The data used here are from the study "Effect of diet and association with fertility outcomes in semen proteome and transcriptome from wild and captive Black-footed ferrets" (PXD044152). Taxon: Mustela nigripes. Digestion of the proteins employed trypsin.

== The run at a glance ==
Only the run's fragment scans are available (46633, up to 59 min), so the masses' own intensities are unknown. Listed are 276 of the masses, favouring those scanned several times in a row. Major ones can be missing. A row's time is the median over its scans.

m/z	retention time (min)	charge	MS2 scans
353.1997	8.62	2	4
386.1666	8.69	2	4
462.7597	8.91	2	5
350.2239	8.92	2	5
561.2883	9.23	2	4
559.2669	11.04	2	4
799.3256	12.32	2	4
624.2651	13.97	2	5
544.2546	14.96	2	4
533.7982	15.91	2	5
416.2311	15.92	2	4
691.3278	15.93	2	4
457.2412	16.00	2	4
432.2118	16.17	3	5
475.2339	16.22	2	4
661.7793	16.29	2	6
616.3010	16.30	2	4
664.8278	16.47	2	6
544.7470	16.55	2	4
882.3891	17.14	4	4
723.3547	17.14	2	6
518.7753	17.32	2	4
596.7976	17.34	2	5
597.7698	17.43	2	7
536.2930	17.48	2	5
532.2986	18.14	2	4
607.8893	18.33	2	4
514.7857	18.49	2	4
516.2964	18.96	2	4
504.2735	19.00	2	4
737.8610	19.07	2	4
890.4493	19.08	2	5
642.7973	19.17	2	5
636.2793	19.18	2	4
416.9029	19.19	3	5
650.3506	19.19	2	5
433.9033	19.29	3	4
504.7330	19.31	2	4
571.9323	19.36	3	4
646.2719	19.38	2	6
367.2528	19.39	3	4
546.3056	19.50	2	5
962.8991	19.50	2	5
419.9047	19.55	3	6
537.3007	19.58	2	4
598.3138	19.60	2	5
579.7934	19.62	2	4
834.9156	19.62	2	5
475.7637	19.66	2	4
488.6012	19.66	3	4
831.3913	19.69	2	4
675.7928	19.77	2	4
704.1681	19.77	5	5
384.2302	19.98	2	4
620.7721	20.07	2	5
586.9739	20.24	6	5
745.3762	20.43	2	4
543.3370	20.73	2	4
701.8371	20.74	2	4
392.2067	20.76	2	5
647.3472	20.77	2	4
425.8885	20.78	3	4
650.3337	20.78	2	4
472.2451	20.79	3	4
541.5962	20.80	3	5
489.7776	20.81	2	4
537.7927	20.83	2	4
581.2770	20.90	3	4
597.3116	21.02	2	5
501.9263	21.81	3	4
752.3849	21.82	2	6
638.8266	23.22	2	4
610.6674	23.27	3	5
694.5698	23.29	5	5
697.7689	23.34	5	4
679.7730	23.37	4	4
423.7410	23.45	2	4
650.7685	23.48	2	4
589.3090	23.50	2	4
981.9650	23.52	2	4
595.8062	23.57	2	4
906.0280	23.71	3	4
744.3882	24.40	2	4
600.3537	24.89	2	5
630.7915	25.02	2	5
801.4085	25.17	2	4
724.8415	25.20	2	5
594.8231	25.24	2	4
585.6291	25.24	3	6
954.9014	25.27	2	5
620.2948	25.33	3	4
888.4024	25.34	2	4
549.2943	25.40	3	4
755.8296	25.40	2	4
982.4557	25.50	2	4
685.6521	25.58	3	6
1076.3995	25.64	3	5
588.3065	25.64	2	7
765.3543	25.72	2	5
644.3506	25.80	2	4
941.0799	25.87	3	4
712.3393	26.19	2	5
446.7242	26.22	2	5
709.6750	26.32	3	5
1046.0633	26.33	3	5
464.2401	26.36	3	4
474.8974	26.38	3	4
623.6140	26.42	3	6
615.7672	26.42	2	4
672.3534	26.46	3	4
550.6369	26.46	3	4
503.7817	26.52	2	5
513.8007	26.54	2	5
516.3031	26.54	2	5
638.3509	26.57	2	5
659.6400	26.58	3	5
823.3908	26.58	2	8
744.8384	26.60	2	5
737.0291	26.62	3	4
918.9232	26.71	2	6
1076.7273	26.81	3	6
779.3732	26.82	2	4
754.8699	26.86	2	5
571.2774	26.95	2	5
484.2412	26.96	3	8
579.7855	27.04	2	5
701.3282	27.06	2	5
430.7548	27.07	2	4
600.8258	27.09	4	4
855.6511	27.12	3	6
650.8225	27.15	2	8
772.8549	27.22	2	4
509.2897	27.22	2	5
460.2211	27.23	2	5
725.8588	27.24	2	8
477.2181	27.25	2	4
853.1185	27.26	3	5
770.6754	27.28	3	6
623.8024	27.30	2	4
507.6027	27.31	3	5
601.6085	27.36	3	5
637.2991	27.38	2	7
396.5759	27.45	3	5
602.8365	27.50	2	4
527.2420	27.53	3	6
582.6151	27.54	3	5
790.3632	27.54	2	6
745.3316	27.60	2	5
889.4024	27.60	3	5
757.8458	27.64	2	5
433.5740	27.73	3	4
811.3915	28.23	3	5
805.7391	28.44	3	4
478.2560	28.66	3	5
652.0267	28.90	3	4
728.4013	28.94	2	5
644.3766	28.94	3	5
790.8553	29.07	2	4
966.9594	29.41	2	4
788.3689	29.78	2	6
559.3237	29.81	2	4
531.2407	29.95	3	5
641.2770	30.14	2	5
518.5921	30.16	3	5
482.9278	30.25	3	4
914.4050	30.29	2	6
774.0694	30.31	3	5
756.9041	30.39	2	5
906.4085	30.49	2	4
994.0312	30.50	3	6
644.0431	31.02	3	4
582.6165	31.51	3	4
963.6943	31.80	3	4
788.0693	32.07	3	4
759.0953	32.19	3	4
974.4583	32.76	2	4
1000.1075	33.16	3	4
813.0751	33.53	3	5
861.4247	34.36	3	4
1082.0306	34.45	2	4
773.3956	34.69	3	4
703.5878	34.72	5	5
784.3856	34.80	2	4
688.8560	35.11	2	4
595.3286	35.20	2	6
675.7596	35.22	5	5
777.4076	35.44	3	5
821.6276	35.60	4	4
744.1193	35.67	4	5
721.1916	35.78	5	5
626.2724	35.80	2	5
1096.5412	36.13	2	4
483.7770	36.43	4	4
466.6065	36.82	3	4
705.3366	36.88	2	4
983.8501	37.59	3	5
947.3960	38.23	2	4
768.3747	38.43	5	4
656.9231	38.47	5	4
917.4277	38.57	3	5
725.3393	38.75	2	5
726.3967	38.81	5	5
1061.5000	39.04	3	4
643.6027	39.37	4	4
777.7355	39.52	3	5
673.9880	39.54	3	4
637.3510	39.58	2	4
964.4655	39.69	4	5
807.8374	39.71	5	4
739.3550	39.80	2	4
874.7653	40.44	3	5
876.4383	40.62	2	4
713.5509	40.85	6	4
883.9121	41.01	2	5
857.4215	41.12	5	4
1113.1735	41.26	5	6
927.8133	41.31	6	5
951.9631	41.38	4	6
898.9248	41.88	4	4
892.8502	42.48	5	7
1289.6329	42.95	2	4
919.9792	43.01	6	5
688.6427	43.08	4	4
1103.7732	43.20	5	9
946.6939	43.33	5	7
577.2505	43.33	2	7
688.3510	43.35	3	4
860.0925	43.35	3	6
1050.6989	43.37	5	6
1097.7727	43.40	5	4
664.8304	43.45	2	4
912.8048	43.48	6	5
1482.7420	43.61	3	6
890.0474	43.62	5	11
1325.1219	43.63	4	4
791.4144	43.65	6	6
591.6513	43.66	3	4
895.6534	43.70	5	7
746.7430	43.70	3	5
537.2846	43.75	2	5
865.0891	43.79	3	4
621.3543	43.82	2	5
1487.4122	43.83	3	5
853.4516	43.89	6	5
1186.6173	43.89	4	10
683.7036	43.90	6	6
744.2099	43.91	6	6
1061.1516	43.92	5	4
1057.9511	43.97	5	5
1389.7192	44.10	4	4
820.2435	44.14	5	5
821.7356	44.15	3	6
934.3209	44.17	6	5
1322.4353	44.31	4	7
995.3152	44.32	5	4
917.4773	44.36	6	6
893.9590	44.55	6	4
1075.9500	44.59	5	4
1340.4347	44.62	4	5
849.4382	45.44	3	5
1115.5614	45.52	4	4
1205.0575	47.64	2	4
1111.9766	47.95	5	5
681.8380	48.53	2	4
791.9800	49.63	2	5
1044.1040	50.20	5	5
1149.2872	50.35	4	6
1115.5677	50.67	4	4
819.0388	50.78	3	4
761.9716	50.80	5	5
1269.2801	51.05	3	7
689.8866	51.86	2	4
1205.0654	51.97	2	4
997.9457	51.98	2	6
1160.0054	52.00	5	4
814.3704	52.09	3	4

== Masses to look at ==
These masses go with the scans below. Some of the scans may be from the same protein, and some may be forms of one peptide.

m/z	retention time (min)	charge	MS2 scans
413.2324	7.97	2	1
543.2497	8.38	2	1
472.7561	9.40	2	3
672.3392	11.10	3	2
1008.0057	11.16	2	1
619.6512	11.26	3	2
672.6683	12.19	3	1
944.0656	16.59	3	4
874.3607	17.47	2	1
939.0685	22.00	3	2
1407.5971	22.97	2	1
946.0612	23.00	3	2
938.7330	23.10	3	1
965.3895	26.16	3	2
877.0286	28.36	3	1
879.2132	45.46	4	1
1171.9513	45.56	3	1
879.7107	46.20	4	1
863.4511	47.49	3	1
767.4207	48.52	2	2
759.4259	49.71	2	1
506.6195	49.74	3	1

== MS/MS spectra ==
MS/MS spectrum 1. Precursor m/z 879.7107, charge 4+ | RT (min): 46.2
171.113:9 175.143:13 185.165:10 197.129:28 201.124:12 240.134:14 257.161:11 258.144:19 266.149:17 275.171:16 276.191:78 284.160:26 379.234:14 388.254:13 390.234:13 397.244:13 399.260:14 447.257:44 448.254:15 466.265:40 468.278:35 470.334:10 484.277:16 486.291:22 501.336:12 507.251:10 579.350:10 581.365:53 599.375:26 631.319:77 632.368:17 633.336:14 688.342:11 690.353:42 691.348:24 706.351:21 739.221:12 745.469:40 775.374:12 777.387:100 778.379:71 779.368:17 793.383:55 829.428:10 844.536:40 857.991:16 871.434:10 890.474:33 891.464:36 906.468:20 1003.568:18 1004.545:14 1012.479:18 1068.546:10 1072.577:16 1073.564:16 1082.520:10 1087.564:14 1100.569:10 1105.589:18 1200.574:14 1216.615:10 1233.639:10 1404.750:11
Identified fragments: 275.171 y2; 388.254 y3; 501.336 y4; 632.368 y5; 745.469 y6; 844.536 y7; 1404.750 y12; 906.468 y23+++; 257.161 y2-H2O; 258.144 y2-NH3; 1100.569 y19-NH3++
Candidate: GTPGPSTSLKEN[+0.9840]QQLDSQKLDMSNIVLMLIQK at M+1
Certainty: 35%
Lower-ranked matches: GTPGPSTSLKENQQLDSQKLDMSNIVLMLIQK at M+2 25%; GTPGPSTSLKENQQ[+0.9840]LDSQKLDMSNIVLMLIQK at M+1 10%; GTPGPSTSLKENQ[+0.9840]QLDSQKLDMSNIVLMLIQK at M+1 10%
From: A-kinase anchor protein 4 (AKAP4, A0A8U0MUB6, Mustela putorius), if the peptide is right

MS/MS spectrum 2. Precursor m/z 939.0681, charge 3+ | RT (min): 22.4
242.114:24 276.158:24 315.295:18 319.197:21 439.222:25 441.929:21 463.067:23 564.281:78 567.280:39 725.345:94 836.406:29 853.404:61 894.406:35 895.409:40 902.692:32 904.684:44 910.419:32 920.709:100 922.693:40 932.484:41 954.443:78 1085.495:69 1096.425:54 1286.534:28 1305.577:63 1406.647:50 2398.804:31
Identified fragments: 276.158 y2; 439.222 y3; 567.280 y4; 725.345 y6; 853.404 y7; 954.443 y8; 1085.495 y9; 1305.577 y11; 1406.647 y12; 1096.425 b9; 242.114 int(PGS)
Candidate: GKDTFEEEC[+57.0215]PGSATGYMTQSAQYEK at M+1
Certainty: 90%
From: A-kinase anchor protein 4 (AKAP4, A0A8U0MUB6, Mustela putorius)

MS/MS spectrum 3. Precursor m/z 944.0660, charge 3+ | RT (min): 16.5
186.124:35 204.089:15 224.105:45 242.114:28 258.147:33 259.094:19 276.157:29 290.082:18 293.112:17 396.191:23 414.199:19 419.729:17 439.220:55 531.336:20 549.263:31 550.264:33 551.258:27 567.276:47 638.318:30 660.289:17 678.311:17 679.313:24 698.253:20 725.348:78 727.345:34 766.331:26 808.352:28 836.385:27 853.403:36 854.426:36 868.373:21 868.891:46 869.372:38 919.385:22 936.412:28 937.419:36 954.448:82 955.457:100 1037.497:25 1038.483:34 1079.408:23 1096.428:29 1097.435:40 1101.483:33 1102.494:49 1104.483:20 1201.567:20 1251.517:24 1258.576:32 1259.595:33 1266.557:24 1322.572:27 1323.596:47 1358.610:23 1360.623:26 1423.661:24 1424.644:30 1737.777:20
Identified fragments: 276.157 y2; 439.220 y3; 567.276 y4; 638.318 y5; 725.348 y6; 853.403 y7; 954.448 y8; 1101.483 y9; 551.258 y9++; 186.124 b2; 549.263 b5; 678.311 b6; 936.412 b8; 1096.428 b9; 258.147 y2-H2O; 836.385 y7-NH3; 937.419 y8-NH3; 1037.497 y9-CH4SO; 660.289 b6-H2O; 919.385 b8-NH3; 1079.408 b9-NH3; 224.105 int(PGS-H2O); 242.114 int(PGS); 414.199 int(PGSAT)
Candidate: GKDTFEEEC[+57.0215]PGSATGYM[+15.9949]TQSAQYEK
Certainty: 98%
From: A-kinase anchor protein 4 (AKAP4, A0A8U0MUB6, Mustela putorius)

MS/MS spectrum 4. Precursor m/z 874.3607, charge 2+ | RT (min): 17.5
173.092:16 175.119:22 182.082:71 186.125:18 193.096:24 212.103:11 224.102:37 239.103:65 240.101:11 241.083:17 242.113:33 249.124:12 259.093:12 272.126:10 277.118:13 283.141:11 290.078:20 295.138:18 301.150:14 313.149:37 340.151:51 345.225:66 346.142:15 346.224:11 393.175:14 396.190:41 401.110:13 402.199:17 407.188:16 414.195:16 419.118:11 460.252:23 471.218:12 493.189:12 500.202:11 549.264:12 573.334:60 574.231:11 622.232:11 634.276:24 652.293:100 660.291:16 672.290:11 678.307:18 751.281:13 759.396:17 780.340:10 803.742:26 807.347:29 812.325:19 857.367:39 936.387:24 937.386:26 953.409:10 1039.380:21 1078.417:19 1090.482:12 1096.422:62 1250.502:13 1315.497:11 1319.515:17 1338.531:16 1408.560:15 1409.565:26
Relative to scan 3, the neutral mass is about 1082.47 Da lighter. Shared peaks include that scan's b2, b5, b6 and b9.
Identified fragments: 182.082 y1; 239.103 y2; 340.151 y3; 652.293 y7; 812.325 y8; 186.125 b2; 301.150 b3; 402.199 b4; 549.264 b5; 678.307 b6; 807.347 b7; 936.387 b8; 1096.422 b9; 1250.502 b11; 1408.560 b13; 393.175 y4-H2O; 634.276 y7-H2O; 283.141 b3-H2O; 660.291 b6-H2O; 1078.417 b9-H2O; 1319.515 b12-H2O; 173.092 int(AT); 224.102 int(PGS-H2O); 241.083 int(EE-H2O); 242.113 int(PGS); 249.124 int(TF); 259.093 int(EE); 277.118 int(FE); 290.078 int(EC[+57.0215]); 313.149 int(PGSA); 414.195 int(PGSAT); 471.218 int(PGSATG); 493.189 int(DTFE); 937.386 b8 isotope
Candidate: GKDTFEEEC[+57.0215]PGSATGY
Certainty: 99%
From: A-kinase anchor protein 4 (AKAP4, A0A8U0MUB6, Mustela putorius)

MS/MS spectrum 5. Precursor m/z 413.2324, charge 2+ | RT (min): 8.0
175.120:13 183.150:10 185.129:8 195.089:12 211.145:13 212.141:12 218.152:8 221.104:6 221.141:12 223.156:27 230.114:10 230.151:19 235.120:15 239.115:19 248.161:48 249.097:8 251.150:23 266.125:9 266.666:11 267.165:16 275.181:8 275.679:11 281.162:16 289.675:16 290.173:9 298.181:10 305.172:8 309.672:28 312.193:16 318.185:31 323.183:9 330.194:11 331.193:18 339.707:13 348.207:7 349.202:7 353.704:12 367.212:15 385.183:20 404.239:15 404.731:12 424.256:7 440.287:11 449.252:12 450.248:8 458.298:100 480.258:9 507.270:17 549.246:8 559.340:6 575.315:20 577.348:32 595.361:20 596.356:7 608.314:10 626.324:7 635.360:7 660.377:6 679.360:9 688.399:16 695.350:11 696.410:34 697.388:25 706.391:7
Identified fragments: 218.152 y2; 575.315 y5; 688.399 y6; 251.150 b2; 480.258 b4; 608.314 b5; 679.360 b6; 223.156 a2
Candidate: HLTQQAK
Certainty: 55%
From: A-kinase anchor protein 4 (AKAP4, A0A8U0MUB6, Mustela putorius), if the peptide is right

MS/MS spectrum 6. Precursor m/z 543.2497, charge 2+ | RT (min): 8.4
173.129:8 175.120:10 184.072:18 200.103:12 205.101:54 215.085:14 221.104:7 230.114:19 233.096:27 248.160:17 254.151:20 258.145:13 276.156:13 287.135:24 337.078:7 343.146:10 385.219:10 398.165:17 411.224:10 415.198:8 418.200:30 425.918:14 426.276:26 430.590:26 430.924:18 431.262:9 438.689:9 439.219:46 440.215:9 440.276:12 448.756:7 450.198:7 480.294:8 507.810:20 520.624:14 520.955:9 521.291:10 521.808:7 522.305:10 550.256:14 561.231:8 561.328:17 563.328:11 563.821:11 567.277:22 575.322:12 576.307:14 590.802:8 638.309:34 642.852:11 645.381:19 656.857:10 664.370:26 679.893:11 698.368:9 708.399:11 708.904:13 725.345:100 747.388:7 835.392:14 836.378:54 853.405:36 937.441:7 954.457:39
Against scan 3, this peptide measures about 1744.69 Da lighter. The peaks in common include scan 3's y2, y3, y4, y5, y6, y7 and y8.
Identified fragments: 276.156 y2; 439.219 y3; 567.277 y4; 638.309 y5; 725.345 y6; 853.405 y7; 954.457 y8; 233.096 b2; 258.145 y2-H2O; 550.256 y4-NH3; 835.392 y7-H2O; 836.378 y7-NH3; 418.200 y7-H2O++; 215.085 b2-H2O; 343.146 b3-H2O; 205.101 a2; 200.103 int(AQ); 230.114 int(TQ); 287.135 int(QSA); 450.198 int(SAQY)
Candidate: MTQSAQYEK
Certainty: 99%
From: A-kinase anchor protein 4 (AKAP4, A0A8U0MUB6, Mustela putorius)

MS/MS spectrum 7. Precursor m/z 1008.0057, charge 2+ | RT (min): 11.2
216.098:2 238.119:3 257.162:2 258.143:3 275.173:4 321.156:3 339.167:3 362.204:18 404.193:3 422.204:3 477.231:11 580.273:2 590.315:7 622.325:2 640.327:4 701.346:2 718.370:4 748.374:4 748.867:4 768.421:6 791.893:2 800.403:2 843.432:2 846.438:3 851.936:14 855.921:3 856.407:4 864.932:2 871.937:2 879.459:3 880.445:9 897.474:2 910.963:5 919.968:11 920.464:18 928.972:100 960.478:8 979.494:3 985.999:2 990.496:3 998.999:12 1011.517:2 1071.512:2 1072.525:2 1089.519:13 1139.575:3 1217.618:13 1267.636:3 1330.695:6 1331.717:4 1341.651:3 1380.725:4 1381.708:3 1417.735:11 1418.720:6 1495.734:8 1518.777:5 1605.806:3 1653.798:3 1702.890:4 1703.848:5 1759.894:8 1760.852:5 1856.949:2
Identified fragments: 275.173 y2; 362.204 y3; 477.231 y4; 590.315 y5; 718.370 y6; 846.438 y7; 960.478 y8; 1089.519 y9; 1217.618 y10; 1330.695 y11; 1417.735 y12; 1518.777 y13; 1605.806 y14; 1702.890 y15; 851.936 y15++; 1759.894 y16; 880.445 y16++; 1856.949 y17; 928.972 y17++; 979.494 y18++; 1653.798 b16; 257.162 y2-H2O; 258.143 y2-NH3; 701.346 y6-NH3; 1071.512 y9-H2O; 843.432 y15-NH3++; 871.937 y16-NH3++; 919.968 y17-H2O++; 920.464 y17-NH3++; 238.119 b3-H2O; 580.273 b7-H2O; 640.327 b13-H2O++; 998.999 p-H2O++; 216.098 int(SQ); 339.167 int(PGPS)
Candidate: GTPGPSTSLKENQQLDSQK
Certainty: 99%
From: A-kinase anchor protein 4 (AKAP4, A0A8U0MUB6, Mustela putorius)

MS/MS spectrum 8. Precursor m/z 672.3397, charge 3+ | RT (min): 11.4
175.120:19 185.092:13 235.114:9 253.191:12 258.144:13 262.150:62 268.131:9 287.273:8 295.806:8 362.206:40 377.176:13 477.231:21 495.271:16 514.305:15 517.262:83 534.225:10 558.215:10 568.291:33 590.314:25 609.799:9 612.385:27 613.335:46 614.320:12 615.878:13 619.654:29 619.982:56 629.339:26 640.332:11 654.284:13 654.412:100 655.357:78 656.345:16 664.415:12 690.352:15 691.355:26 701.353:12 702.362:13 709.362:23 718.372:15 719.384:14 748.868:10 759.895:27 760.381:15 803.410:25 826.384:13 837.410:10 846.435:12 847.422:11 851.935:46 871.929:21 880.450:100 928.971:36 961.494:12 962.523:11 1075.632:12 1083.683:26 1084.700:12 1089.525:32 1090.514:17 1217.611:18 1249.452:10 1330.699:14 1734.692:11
The same neutral mass as scan 7, in a different charge state and at about the same time. The peaks in common include that scan's y6, y7, y9, y10, y11, y15++, y16++ and y17++.
Identified fragments: 362.206 y3; 477.231 y4; 590.314 y5; 718.372 y6; 846.435 y7; 1089.525 y9; 1217.611 y10; 1330.699 y11; 709.362 y12++; 759.895 y13++; 803.410 y14++; 851.935 y15++; 880.450 y16++; 928.971 y17++; 619.654 y17+++; 258.144 y2-NH3; 701.353 y6-NH3; 871.929 y16-NH3++
Candidate: GTPGPSTSLKENQQLDSQK
Certainty: 99%
From: A-kinase anchor protein 4 (AKAP4, A0A8U0MUB6, Mustela putorius)

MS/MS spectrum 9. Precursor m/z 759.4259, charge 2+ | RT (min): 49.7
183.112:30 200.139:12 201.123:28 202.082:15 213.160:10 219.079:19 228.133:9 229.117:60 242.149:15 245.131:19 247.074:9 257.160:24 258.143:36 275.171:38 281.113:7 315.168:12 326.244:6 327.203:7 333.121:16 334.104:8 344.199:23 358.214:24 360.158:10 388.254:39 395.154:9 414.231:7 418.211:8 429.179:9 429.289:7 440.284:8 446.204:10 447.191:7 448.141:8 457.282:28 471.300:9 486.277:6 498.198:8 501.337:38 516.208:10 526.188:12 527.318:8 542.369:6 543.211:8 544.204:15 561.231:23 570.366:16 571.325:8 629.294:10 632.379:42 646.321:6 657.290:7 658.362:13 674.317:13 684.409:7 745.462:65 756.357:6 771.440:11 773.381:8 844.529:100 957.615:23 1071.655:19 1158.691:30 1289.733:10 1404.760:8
Identified fragments: 275.171 y2; 388.254 y3; 501.337 y4; 632.379 y5; 745.462 y6; 844.529 y7; 957.615 y8; 1071.655 y9; 1158.691 y10; 1289.733 y11; 1404.760 y12; 229.117 b2; 360.158 b3; 447.191 b4; 561.231 b5; 674.317 b6; 773.381 b7; 257.160 y2-H2O; 258.143 y2-NH3; 429.179 b4-H2O; 544.204 b5-NH3; 657.290 b6-NH3; 756.357 b7-NH3; 201.123 a2; 646.321 a6; 200.139 int(NI-CO); 202.082 int(SN); 213.160 int(IV); 219.079 int(MS); 228.133 int(NI); 242.149 int(IQ); 245.131 int(LM); 247.074 int(DM); 315.168 int(SNI); 326.244 int(IVL); 327.203 int(NIV); 333.121 int(MSN); 334.104 int(DMS); 344.199 int(VLM); 358.214 int(LML); 414.231 int(SNIV); 440.284 int(NIVL); 446.204 int(MSNI); 457.282 int(IVLM); 471.300 int(LMLI); 486.277 int(MLIQ)
Candidate: LDMSNIVLMLIQK
Certainty: 99%
From: A-kinase anchor protein 4 (AKAP4, A0A8U0MUB6, Mustela putorius)

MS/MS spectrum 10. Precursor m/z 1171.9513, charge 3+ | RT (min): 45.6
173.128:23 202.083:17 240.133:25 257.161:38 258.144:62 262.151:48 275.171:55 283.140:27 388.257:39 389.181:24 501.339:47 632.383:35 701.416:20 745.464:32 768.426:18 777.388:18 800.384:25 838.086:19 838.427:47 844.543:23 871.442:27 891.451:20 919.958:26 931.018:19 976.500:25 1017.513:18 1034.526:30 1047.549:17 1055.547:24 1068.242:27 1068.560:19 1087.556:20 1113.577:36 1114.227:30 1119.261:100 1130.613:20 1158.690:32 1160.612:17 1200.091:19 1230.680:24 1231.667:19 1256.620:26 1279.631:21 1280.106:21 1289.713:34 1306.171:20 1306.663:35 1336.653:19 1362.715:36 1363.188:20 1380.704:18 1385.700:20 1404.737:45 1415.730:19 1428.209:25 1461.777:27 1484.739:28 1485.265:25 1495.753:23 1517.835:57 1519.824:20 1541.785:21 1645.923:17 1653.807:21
Compared with scan 9, this peptide measures about 1995.99 Da heavier. Shared peaks include that scan's y3, y4, y5, y6, y7, y10, y11 and y12.
Identified fragments: 275.171 y2; 388.257 y3; 501.339 y4; 632.383 y5; 745.464 y6; 844.543 y7; 1158.690 y10; 1289.713 y11; 1404.737 y12; 1517.835 y13; 1645.923 y14; 931.018 y16++; 1119.261 y30+++; 1055.547 b11; 1653.807 b16; 257.161 y2-H2O; 258.144 y2-NH3; 1279.631 b13-H2O
Candidate: GTPGPSTSLKENQQLDSQKLDMSNIVLMLIQK
Certainty: 90%
From: A-kinase anchor protein 4 (AKAP4, A0A8U0MUB6, Mustela putorius)

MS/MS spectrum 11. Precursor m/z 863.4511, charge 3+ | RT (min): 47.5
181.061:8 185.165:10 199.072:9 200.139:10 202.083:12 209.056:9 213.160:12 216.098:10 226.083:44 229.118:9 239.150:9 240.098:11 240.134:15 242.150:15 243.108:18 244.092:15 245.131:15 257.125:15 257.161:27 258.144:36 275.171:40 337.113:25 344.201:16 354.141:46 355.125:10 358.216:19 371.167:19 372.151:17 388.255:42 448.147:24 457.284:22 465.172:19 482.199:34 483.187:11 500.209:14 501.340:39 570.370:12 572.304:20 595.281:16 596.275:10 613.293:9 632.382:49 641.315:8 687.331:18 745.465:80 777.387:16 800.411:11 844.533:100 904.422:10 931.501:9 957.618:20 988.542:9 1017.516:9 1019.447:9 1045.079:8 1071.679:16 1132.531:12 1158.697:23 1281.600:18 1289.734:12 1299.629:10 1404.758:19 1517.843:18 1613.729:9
Relative to scan 10, this peptide measures about 925.50 Da lighter. Shared peaks include scan 10's y4, y5, y6, y7, y10, y11, y12 and y13.
Identified fragments: 275.171 y2; 388.255 y3; 501.340 y4; 632.382 y5; 745.465 y6; 844.533 y7; 957.618 y8; 1158.697 y10; 1289.734 y11; 1404.758 y12; 1517.843 y13; 988.542 y17++; 1045.079 y18++; 244.092 b2; 372.151 b3; 500.209 b4; 613.293 b5; 1299.629 b11; 257.161 y2-H2O; 258.144 y2-NH3; 226.083 b2-H2O; 354.141 b3-H2O; 355.125 b3-NH3; 482.199 b4-H2O; 483.187 b4-NH3; 595.281 b5-H2O; 596.275 b5-NH3; 1281.600 b11-H2O; 641.315 b11-H2O++; 1613.729 b14-H2O; 216.098 a2; 185.165 int(IV-CO); 202.083 int(SN); 213.160 int(IV); 229.118 int(LD); 242.150 int(QL); 243.108 int(NQ); 245.131 int(LM); 257.125 int(QQ); 344.201 int(VLM); 358.216 int(LML); 371.167 int(NQQ); 448.147 int(DMSN); 457.284 int(IVLM)
Candidate: ENQQLDSQKLDMSNIVLMLIQK
Certainty: 99%
From: A-kinase anchor protein 4 (AKAP4, A0A8U0MUB6, Mustela putorius)

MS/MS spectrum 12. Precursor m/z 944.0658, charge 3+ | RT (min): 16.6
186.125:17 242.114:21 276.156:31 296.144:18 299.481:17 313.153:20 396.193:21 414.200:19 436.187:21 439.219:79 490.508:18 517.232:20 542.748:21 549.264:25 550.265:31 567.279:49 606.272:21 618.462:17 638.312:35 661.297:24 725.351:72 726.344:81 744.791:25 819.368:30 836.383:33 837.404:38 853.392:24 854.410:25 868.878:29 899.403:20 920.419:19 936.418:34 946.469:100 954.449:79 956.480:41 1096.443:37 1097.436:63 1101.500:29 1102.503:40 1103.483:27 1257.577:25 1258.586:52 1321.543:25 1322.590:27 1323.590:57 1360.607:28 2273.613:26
The same precursor as scan 3 and at about the same time. Recurring here: that scan's y2, y3, y4, y5, y6, y7, y8 and y9.
Identified fragments: 276.156 y2; 439.219 y3; 567.279 y4; 638.312 y5; 725.351 y6; 853.392 y7; 954.449 y8; 1101.500 y9; 661.297 y11++; 819.368 y15++; 186.125 b2; 549.264 b5; 1096.443 b9; 836.383 y7-NH3; 1257.577 y11-CH4SO; 242.114 int(PGS); 313.153 int(PGSA); 414.200 int(PGSAT)
Candidate: GKDTFEEEC[+57.0215]PGSATGYM[+15.9949]TQSAQYEK
Certainty: 98%
From: A-kinase anchor protein 4 (AKAP4, A0A8U0MUB6, Mustela putorius)

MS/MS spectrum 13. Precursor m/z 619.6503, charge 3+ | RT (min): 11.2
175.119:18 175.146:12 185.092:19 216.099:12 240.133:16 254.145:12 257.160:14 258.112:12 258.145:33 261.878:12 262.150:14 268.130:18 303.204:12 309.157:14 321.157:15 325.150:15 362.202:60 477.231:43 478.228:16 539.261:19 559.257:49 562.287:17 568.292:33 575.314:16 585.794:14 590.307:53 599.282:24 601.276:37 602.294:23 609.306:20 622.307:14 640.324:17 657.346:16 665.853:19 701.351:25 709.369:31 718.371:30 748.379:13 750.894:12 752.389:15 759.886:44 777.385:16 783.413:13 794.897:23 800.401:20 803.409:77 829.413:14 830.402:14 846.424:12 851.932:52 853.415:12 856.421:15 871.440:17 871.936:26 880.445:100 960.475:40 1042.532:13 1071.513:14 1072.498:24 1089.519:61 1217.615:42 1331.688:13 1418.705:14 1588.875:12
Compared with scan 7, this peptide measures about 158.07 Da lighter. Recurring here: that scan's y5, y6, y7, y8, y9, y10, y15++ and y16++.
Identified fragments: 362.202 y3; 477.231 y4; 590.307 y5; 718.371 y6; 846.424 y7; 960.475 y8; 1089.519 y9; 1217.615 y10; 609.306 y10++; 665.853 y11++; 709.369 y12++; 759.886 y13++; 803.409 y14++; 851.932 y15++; 568.292 y15+++; 880.445 y16++; 640.324 b7; 748.379 b14++; 257.160 y2-H2O; 258.145 y2-NH3; 701.351 y6-NH3; 829.413 y7-NH3; 1071.513 y9-H2O; 1072.498 y9-NH3; 657.346 y11-NH3++; 750.894 y13-H2O++; 794.897 y14-NH3++; 871.440 y16-H2O++; 871.936 y16-NH3++; 321.157 b4-H2O; 185.092 int(PS); 216.099 int(SQ)
Candidate: PGPSTSLKENQQLDSQK
Certainty: 99%
From: A-kinase anchor protein 4 (AKAP4, A0A8U0MUB6, Mustela putorius)

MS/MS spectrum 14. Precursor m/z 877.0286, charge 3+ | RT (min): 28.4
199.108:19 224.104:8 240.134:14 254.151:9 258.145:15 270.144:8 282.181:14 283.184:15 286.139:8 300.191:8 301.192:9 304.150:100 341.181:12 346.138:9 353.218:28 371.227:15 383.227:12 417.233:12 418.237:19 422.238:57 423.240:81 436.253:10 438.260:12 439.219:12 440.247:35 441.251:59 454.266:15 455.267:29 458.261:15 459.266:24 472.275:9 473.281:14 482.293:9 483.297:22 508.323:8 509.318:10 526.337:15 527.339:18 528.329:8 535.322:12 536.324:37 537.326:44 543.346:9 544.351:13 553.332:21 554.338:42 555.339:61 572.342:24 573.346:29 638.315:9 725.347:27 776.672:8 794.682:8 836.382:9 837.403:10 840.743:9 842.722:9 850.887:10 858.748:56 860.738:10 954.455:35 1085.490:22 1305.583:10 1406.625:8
Against scan 6, this peptide measures about 1543.58 Da heavier. Shared peaks include that scan's y3, y5, y6 and y8.
Identified fragments: 439.219 y3; 638.315 y5; 725.347 y6; 954.455 y8; 1085.490 y9; 1305.583 y11; 1406.625 y12; 258.145 y2-H2O; 836.382 y7-NH3; 850.887 y16-H2O++; 346.138 b3-H2O
Candidate: DTFEEEC[+57.0215]PGSATGYMTQSAQYEK
Certainty: 90%
From: A-kinase anchor protein 4 (AKAP4, A0A8U0MUB6, Mustela putorius)

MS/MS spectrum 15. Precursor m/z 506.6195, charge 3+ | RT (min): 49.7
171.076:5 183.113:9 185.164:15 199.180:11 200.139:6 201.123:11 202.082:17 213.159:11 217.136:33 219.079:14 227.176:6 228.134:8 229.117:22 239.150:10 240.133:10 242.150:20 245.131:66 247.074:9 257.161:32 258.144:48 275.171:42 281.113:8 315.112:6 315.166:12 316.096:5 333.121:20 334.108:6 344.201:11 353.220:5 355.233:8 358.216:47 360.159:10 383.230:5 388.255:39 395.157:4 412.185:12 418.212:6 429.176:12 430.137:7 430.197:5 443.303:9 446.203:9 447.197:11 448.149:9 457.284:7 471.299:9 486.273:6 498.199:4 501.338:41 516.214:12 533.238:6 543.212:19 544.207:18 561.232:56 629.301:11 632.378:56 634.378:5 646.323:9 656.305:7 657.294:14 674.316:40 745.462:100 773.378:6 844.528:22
The same neutral mass as scan 9, in a different charge state and at about the same time. Shared peaks include that scan's b6, b7, y2, y3, y4, y5, y6 and y7.
Identified fragments: 275.171 y2; 388.255 y3; 501.338 y4; 632.378 y5; 745.462 y6; 844.528 y7; 229.117 b2; 360.159 b3; 561.232 b5; 674.316 b6; 773.378 b7; 257.161 y2-H2O; 258.144 y2-NH3; 429.176 b4-H2O; 544.207 b5-NH3; 656.305 b6-H2O; 657.294 b6-NH3; 201.123 a2; 533.238 a5; 646.323 a6; 185.164 int(IV-CO); 199.180 int(LI-CO); 200.139 int(NI-CO); 202.082 int(SN); 213.159 int(IV); 217.136 int(LM-CO); 219.079 int(MS); 227.176 int(LI); 228.134 int(NI); 242.150 int(IQ); 245.131 int(LM); 247.074 int(DM); 315.112 int(MSN-H2O); 315.166 int(SNI); 316.096 int(DMS-H2O); 333.121 int(MSN); 334.108 int(DMS); 344.201 int(VLM); 355.233 int(LIQ); 358.216 int(LML); 446.203 int(MSNI); 448.149 int(DMSN); 457.284 int(IVLM); 471.299 int(LMLI); 486.273 int(MLIQ)
Candidate: LDMSNIVLMLIQK
Certainty: 99%
From: A-kinase anchor protein 4 (AKAP4, A0A8U0MUB6, Mustela putorius)

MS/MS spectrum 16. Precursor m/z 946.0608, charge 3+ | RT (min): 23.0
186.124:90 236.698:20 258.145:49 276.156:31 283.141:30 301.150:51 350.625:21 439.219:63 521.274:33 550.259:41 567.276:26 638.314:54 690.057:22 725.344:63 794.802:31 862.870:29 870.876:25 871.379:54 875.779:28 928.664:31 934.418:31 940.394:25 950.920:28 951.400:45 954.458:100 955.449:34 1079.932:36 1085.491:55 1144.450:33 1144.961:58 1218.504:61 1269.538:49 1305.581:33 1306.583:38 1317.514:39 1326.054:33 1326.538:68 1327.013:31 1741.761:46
Compared with scan 3, the neutral mass is about 5.98 Da heavier. Recurring here: scan 3's b2, y2, y3, y4, y5, y6 and y8.
Identified fragments: 276.156 y2; 439.219 y3; 567.276 y4; 638.314 y5; 725.344 y6; 954.458 y8; 1085.491 y9; 1305.581 y11; 1079.932 y19++; 1144.450 y20++; 186.124 b2; 301.150 b3; 794.802 b15++; 258.145 y2-H2O; 550.259 y4-NH3; 1317.514 y23-NH3++; 283.141 b3-H2O; 940.394 p-NH3+++; 1144.961 y20++ isotope; 1306.583 y11 isotope
Candidate: GKDTFEEEC[+57.0215]PGSATGYMTQSAQYEK, carrying a sodium ion in place of a proton (+21.982 Da) at an undetermined site
Certainty: 90%
From: A-kinase anchor protein 4 (AKAP4, A0A8U0MUB6, Mustela putorius)

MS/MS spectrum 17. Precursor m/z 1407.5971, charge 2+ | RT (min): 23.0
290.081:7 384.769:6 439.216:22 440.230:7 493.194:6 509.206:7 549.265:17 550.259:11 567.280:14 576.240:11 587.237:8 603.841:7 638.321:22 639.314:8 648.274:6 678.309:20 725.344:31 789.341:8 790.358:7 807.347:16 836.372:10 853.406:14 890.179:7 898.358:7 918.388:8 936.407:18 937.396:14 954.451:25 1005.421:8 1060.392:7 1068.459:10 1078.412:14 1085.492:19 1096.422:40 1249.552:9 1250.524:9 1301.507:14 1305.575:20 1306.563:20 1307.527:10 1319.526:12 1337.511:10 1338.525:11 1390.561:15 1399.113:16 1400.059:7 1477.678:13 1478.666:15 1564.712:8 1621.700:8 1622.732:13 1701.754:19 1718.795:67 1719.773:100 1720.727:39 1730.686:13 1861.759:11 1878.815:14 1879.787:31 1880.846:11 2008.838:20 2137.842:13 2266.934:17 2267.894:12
Against scan 12, the neutral mass is about 16.00 Da lighter. Shared peaks include that scan's b5, b9, y3, y4, y5, y6, y7 and y8. Shifted by that mass: scan 12's y9 to 1085.492.
Identified fragments: 439.216 y3; 567.280 y4; 638.321 y5; 725.344 y6; 853.406 y7; 954.451 y8; 1085.492 y9; 1305.575 y11; 1477.678 y13; 1564.712 y14; 1621.700 y15; 1718.795 y16; 1878.815 y17; 549.265 b5; 678.309 b6; 807.347 b7; 936.407 b8; 1096.422 b9; 1250.524 b11; 1337.511 b12; 550.259 y4-NH3; 836.372 y7-NH3; 1068.459 y9-NH3; 1701.754 y16-NH3; 1861.759 y17-NH3; 789.341 b7-H2O; 918.388 b8-H2O; 1078.412 b9-H2O; 1319.526 b12-H2O; 1390.561 b13-H2O; 290.081 int(EC[+57.0215]); 493.194 int(DTFE); 1338.525 b12 isotope
Candidate: GKDTFEEEC[+57.0215]PGSATGYMTQSAQYEK
Certainty: 99%
From: A-kinase anchor protein 4 (AKAP4, A0A8U0MUB6, Mustela putorius)

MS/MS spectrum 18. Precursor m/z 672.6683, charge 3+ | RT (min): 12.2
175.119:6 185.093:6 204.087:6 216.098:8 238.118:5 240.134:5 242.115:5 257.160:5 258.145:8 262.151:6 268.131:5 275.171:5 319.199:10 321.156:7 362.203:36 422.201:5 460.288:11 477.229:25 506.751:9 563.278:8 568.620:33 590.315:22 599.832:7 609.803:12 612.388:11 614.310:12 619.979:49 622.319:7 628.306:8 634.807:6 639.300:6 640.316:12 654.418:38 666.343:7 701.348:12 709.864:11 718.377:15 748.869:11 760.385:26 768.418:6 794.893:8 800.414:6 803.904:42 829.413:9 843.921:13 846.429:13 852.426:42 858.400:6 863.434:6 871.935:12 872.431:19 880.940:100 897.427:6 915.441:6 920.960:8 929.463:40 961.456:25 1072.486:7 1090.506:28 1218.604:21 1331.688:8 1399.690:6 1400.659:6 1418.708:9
Against scan 8, this peptide measures about 0.99 Da heavier. Recurring here: that scan's y3, y4, y5, y6 and y7. Moved by the same mass, divided by the ion's charge: scan 8's y9 to 1090.506, y10 to 1218.604, y11 to 1331.688, y12++ to 709.864, y13++ to 760.385.
Identified fragments: 275.171 y2; 362.203 y3; 477.229 y4; 590.315 y5; 718.377 y6; 846.429 y7; 961.456 y8; 1090.506 y9; 1218.604 y10; 609.803 y10++; 1331.688 y11; 666.343 y11++; 1418.708 y12; 709.864 y12++; 760.385 y13++; 803.904 y14++; 852.426 y15++; 880.940 y16++; 929.463 y17++; 619.979 y17+++; 257.160 y2-H2O; 258.145 y2-NH3; 701.348 y6-NH3; 829.413 y7-NH3; 1072.486 y9-H2O; 794.893 y14-H2O++; 843.921 y15-NH3++; 871.935 y16-H2O++; 872.431 y16-NH3++; 920.960 y17-NH3++; 238.118 b3-H2O; 185.093 int(PS); 216.098 int(SQ); 242.115 int(GPS)
Candidate: GTPGPSTSLKEN[+0.9840]QQLDSQK
Certainty: 99%
From: A-kinase anchor protein 4 (AKAP4, A0A8U0MUB6, Mustela putorius)

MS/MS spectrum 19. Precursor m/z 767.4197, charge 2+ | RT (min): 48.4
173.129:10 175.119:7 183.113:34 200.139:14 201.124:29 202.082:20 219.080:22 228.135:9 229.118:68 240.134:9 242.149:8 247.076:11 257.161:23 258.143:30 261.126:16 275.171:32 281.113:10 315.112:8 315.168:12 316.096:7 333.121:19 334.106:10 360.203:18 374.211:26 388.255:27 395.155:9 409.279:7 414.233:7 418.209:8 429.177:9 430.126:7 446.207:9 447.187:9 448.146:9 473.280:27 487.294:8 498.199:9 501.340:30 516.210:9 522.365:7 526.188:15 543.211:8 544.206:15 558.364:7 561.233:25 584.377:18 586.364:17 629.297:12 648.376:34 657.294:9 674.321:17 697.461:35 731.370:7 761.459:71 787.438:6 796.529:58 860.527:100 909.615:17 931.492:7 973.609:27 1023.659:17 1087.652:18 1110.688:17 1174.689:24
Against scan 9, this peptide measures about 15.99 Da heavier. Recurring here: scan 9's b2, b4, b5, b6, y2, y3 and y4. Moved by the same mass: scan 9's y5 to 648.376, y6 to 761.459, y7 to 860.527, y8 to 973.609, y9 to 1087.652.
Identified fragments: 275.171 y2; 388.255 y3; 501.340 y4; 648.376 y5; 761.459 y6; 860.527 y7; 973.609 y8; 1087.652 y9; 1174.689 y10; 229.118 b2; 447.187 b4; 561.233 b5; 674.321 b6; 257.161 y2-H2O; 258.143 y2-NH3; 584.377 y5-CH4SO; 697.461 y6-CH4SO; 796.529 y7-CH4SO; 909.615 y8-CH4SO; 1023.659 y9-CH4SO; 1110.688 y10-CH4SO; 429.177 b4-H2O; 544.206 b5-NH3; 657.294 b6-NH3; 201.124 a2; 200.139 int(NI-CO); 202.082 int(SN); 219.080 int(MS); 228.135 int(NI); 242.149 int(IQ); 247.076 int(DM); 261.126 int(LM[+15.9949]); 315.112 int(MSN-H2O); 315.168 int(SNI); 316.096 int(DMS-H2O); 333.121 int(MSN); 334.106 int(DMS); 374.211 int(LM[+15.9949]L); 414.233 int(SNIV); 446.207 int(MSNI); 448.146 int(DMSN); 473.280 int(IVLM[+15.9949]); 487.294 int(LM[+15.9949]LI)
Candidate: LDMSNIVLM[+15.9949]LIQK
Certainty: 99%
From: A-kinase anchor protein 4 (AKAP4, A0A8U0MUB6, Mustela putorius)

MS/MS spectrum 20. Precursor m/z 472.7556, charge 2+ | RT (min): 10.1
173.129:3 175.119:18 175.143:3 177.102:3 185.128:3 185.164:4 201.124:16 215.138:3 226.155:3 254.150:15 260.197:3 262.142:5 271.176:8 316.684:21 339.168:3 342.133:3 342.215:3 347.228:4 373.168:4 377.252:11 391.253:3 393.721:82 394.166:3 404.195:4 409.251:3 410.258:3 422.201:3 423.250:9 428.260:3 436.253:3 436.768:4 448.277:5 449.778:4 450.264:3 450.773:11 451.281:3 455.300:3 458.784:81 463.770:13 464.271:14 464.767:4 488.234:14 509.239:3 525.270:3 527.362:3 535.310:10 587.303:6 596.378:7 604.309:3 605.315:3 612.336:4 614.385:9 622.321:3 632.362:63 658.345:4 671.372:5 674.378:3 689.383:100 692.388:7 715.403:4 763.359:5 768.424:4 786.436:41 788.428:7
Compared with scan 7, this peptide measures about 1070.50 Da lighter. Shifted by that mass, divided by the ion's charge: that scan's y11 to 260.197 (y2 here), y12 to 347.228 (y3 here), y13 to 448.277 (y4 here), y14 to 535.310 (y5 here), y15++ to 316.684 (y6++ here).
Identified fragments: 260.197 y2; 347.228 y3; 448.277 y4; 535.310 y5; 632.362 y6; 316.684 y6++; 689.383 y7; 786.436 y8; 393.721 y8++; 671.372 y7-H2O; 768.424 y8-H2O; 173.129 int(SL-CO); 201.124 int(SL); 339.168 int(PGPS)
Candidate: GTPGPSTSLK
Certainty: 99%
From: A-kinase anchor protein 4 (AKAP4, A0A8U0MUB6, Mustela putorius)

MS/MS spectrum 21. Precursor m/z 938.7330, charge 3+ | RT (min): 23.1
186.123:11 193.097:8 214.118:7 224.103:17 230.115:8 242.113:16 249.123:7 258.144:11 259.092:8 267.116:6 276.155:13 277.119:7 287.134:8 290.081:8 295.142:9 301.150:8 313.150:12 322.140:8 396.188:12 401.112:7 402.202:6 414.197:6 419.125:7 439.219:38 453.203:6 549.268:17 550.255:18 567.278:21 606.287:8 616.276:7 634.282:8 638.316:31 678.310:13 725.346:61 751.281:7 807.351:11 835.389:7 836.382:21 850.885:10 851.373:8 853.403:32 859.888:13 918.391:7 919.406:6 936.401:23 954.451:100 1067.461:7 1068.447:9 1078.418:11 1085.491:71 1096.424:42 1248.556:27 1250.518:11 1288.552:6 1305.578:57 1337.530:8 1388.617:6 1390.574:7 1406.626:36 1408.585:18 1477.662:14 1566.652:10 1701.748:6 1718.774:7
The same neutral mass as scan 17, in a different charge state and at about the same time. Shared peaks include scan 17's y5, y6, y7, y8, y9, y11, y13 and y16.
Identified fragments: 276.155 y2; 439.219 y3; 567.278 y4; 638.316 y5; 725.346 y6; 853.403 y7; 954.451 y8; 1085.491 y9; 1248.556 y10; 1305.578 y11; 1406.626 y12; 1477.662 y13; 1718.774 y16; 859.888 y16++; 186.123 b2; 301.150 b3; 402.202 b4; 549.268 b5; 678.310 b6; 807.351 b7; 936.401 b8; 1096.424 b9; 1337.530 b12; 258.144 y2-H2O; 550.255 y4-NH3; 835.389 y7-H2O; 836.382 y7-NH3; 1288.552 y11-NH3; 1388.617 y12-H2O; 1701.748 y16-NH3; 850.885 y16-H2O++; 851.373 y16-NH3++; 918.391 b8-H2O; 1078.418 b9-H2O; 224.103 int(PGS-H2O); 230.115 int(TQ); 242.113 int(PGS); 249.123 int(TF); 259.092 int(EE); 277.119 int(FE); 287.134 int(QSA); 290.081 int(EC[+57.0215]); 313.150 int(PGSA); 322.140 int(TGY); 401.112 int(EEC[+57.0215]-H2O); 414.197 int(PGSAT); 419.125 int(EEC[+57.0215])
Candidate: GKDTFEEEC[+57.0215]PGSATGYMTQSAQYEK
Certainty: 99%
From: A-kinase anchor protein 4 (AKAP4, A0A8U0MUB6, Mustela putorius)

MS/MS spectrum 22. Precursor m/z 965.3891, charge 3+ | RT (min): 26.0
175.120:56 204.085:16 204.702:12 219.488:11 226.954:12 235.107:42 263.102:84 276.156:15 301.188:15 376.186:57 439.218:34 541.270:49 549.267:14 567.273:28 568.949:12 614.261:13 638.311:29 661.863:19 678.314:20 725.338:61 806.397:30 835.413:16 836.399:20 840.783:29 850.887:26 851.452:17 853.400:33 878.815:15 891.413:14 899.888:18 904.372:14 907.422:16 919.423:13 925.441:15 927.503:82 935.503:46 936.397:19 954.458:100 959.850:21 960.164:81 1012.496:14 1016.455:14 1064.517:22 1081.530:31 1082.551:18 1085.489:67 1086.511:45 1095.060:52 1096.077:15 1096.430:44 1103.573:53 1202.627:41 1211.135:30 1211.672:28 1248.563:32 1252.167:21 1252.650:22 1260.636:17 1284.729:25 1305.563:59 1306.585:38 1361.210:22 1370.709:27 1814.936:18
Against scan 17, the neutral mass is about 79.97 Da heavier. Shared peaks include that scan's y3, y4, y5, y6, y7, y8, y9 and y11.
Identified fragments: 276.156 y2; 439.218 y3; 567.273 y4; 638.311 y5; 725.338 y6; 853.400 y7; 954.458 y8; 1085.489 y9; 1248.563 y10; 1305.563 y11; 899.888 y16++; 549.267 b5; 678.314 b6; 936.397 b8; 1096.430 b9; 850.887 y16-H3PO4++
Candidate: GKDTFEEEC[+57.0215]PGS[+79.9663]ATGYMTQSAQYEK
Certainty: 95%
From: A-kinase anchor protein 4 (AKAP4, A0A8U0MUB6, Mustela putorius)

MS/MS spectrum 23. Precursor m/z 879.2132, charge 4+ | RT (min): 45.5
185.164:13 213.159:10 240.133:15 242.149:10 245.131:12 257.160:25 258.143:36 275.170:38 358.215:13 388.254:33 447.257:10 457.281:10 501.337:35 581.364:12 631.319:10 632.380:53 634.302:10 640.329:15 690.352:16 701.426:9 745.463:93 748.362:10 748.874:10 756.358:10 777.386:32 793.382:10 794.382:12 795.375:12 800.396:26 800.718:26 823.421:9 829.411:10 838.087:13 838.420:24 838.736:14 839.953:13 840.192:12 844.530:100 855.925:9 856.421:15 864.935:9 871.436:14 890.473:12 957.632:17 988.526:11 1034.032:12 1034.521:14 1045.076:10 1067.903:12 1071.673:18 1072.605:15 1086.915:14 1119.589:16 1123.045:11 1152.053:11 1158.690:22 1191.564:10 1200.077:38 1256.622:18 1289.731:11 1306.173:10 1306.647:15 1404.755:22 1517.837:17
Same neutral mass as scan 10, in a different charge state and at about the same time. Recurring here: scan 10's y4, y5, y6, y7, y10, y11, y12 and y13.
Identified fragments: 275.170 y2; 388.254 y3; 501.337 y4; 632.380 y5; 745.463 y6; 844.530 y7; 1071.673 y9; 1158.690 y10; 1289.731 y11; 1404.755 y12; 1517.837 y13; 988.526 y17++; 1045.076 y18++; 1067.903 y28+++; 1086.915 y29+++; 257.160 y2-H2O; 258.143 y2-NH3; 185.164 int(IV-CO); 213.159 int(IV); 242.149 int(QL); 245.131 int(LM); 358.215 int(LML); 457.281 int(IVLM)
Candidate: GTPGPSTSLKENQQLDSQKLDMSNIVLMLIQK
Certainty: 99%
From: A-kinase anchor protein 4 (AKAP4, A0A8U0MUB6, Mustela putorius)

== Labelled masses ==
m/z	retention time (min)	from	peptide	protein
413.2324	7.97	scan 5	HLTQQAK (uncertain)	AKAP4, if the peptide is right
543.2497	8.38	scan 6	MTQSAQYEK	AKAP4
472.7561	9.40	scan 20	GTPGPSTSLK	AKAP4
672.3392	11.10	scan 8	GTPGPSTSLKENQQLDSQK	AKAP4
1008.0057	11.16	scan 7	GTPGPSTSLKENQQLDSQK	AKAP4
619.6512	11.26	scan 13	PGPSTSLKENQQLDSQK	AKAP4
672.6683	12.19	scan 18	GTPGPSTSLKEN[+0.9840]QQLDSQK	AKAP4
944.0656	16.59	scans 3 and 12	GKDTFEEEC[+57.0215]PGSATGYM[+15.9949]TQSAQYEK	AKAP4
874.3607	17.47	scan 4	GKDTFEEEC[+57.0215]PGSATGY	AKAP4
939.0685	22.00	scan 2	GKDTFEEEC[+57.0215]PGSATGYMTQSAQYEK at M+1	AKAP4
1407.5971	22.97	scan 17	GKDTFEEEC[+57.0215]PGSATGYMTQSAQYEK	AKAP4
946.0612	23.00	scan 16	GKDTFEEEC[+57.0215]PGSATGYMTQSAQYEK, carrying a sodium ion in place of a proton (+21.982 Da) at an undetermined site	AKAP4
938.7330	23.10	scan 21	GKDTFEEEC[+57.0215]PGSATGYMTQSAQYEK	AKAP4
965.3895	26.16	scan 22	GKDTFEEEC[+57.0215]PGS[+79.9663]ATGYMTQSAQYEK	AKAP4
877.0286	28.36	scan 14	DTFEEEC[+57.0215]PGSATGYMTQSAQYEK	AKAP4
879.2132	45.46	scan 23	GTPGPSTSLKENQQLDSQKLDMSNIVLMLIQK	AKAP4
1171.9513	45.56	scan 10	GTPGPSTSLKENQQLDSQKLDMSNIVLMLIQK	AKAP4
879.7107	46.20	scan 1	GTPGPSTSLKEN[+0.9840]QQLDSQKLDMSNIVLMLIQK at M+1 (only a guess)	AKAP4, if the peptide is right
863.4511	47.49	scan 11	ENQQLDSQKLDMSNIVLMLIQK	AKAP4
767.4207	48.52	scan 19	LDMSNIVLM[+15.9949]LIQK	AKAP4
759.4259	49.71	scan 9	LDMSNIVLMLIQK	AKAP4
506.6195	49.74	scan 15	LDMSNIVLMLIQK	AKAP4

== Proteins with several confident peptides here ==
- Scans 2, 3, 4, 6, 7, 8, 9, 10, 11, 12, 13, 14, 15, 16, 17, 18, 19, 20, 21, 22 and 23: 10 peptides of A-kinase anchor protein 4 (AKAP4, A0A8U0MUB6, Mustela putorius). These scans cover residues 553-577 and 596-627 of its 847 residues. Scans 1 and 5 may belong here too.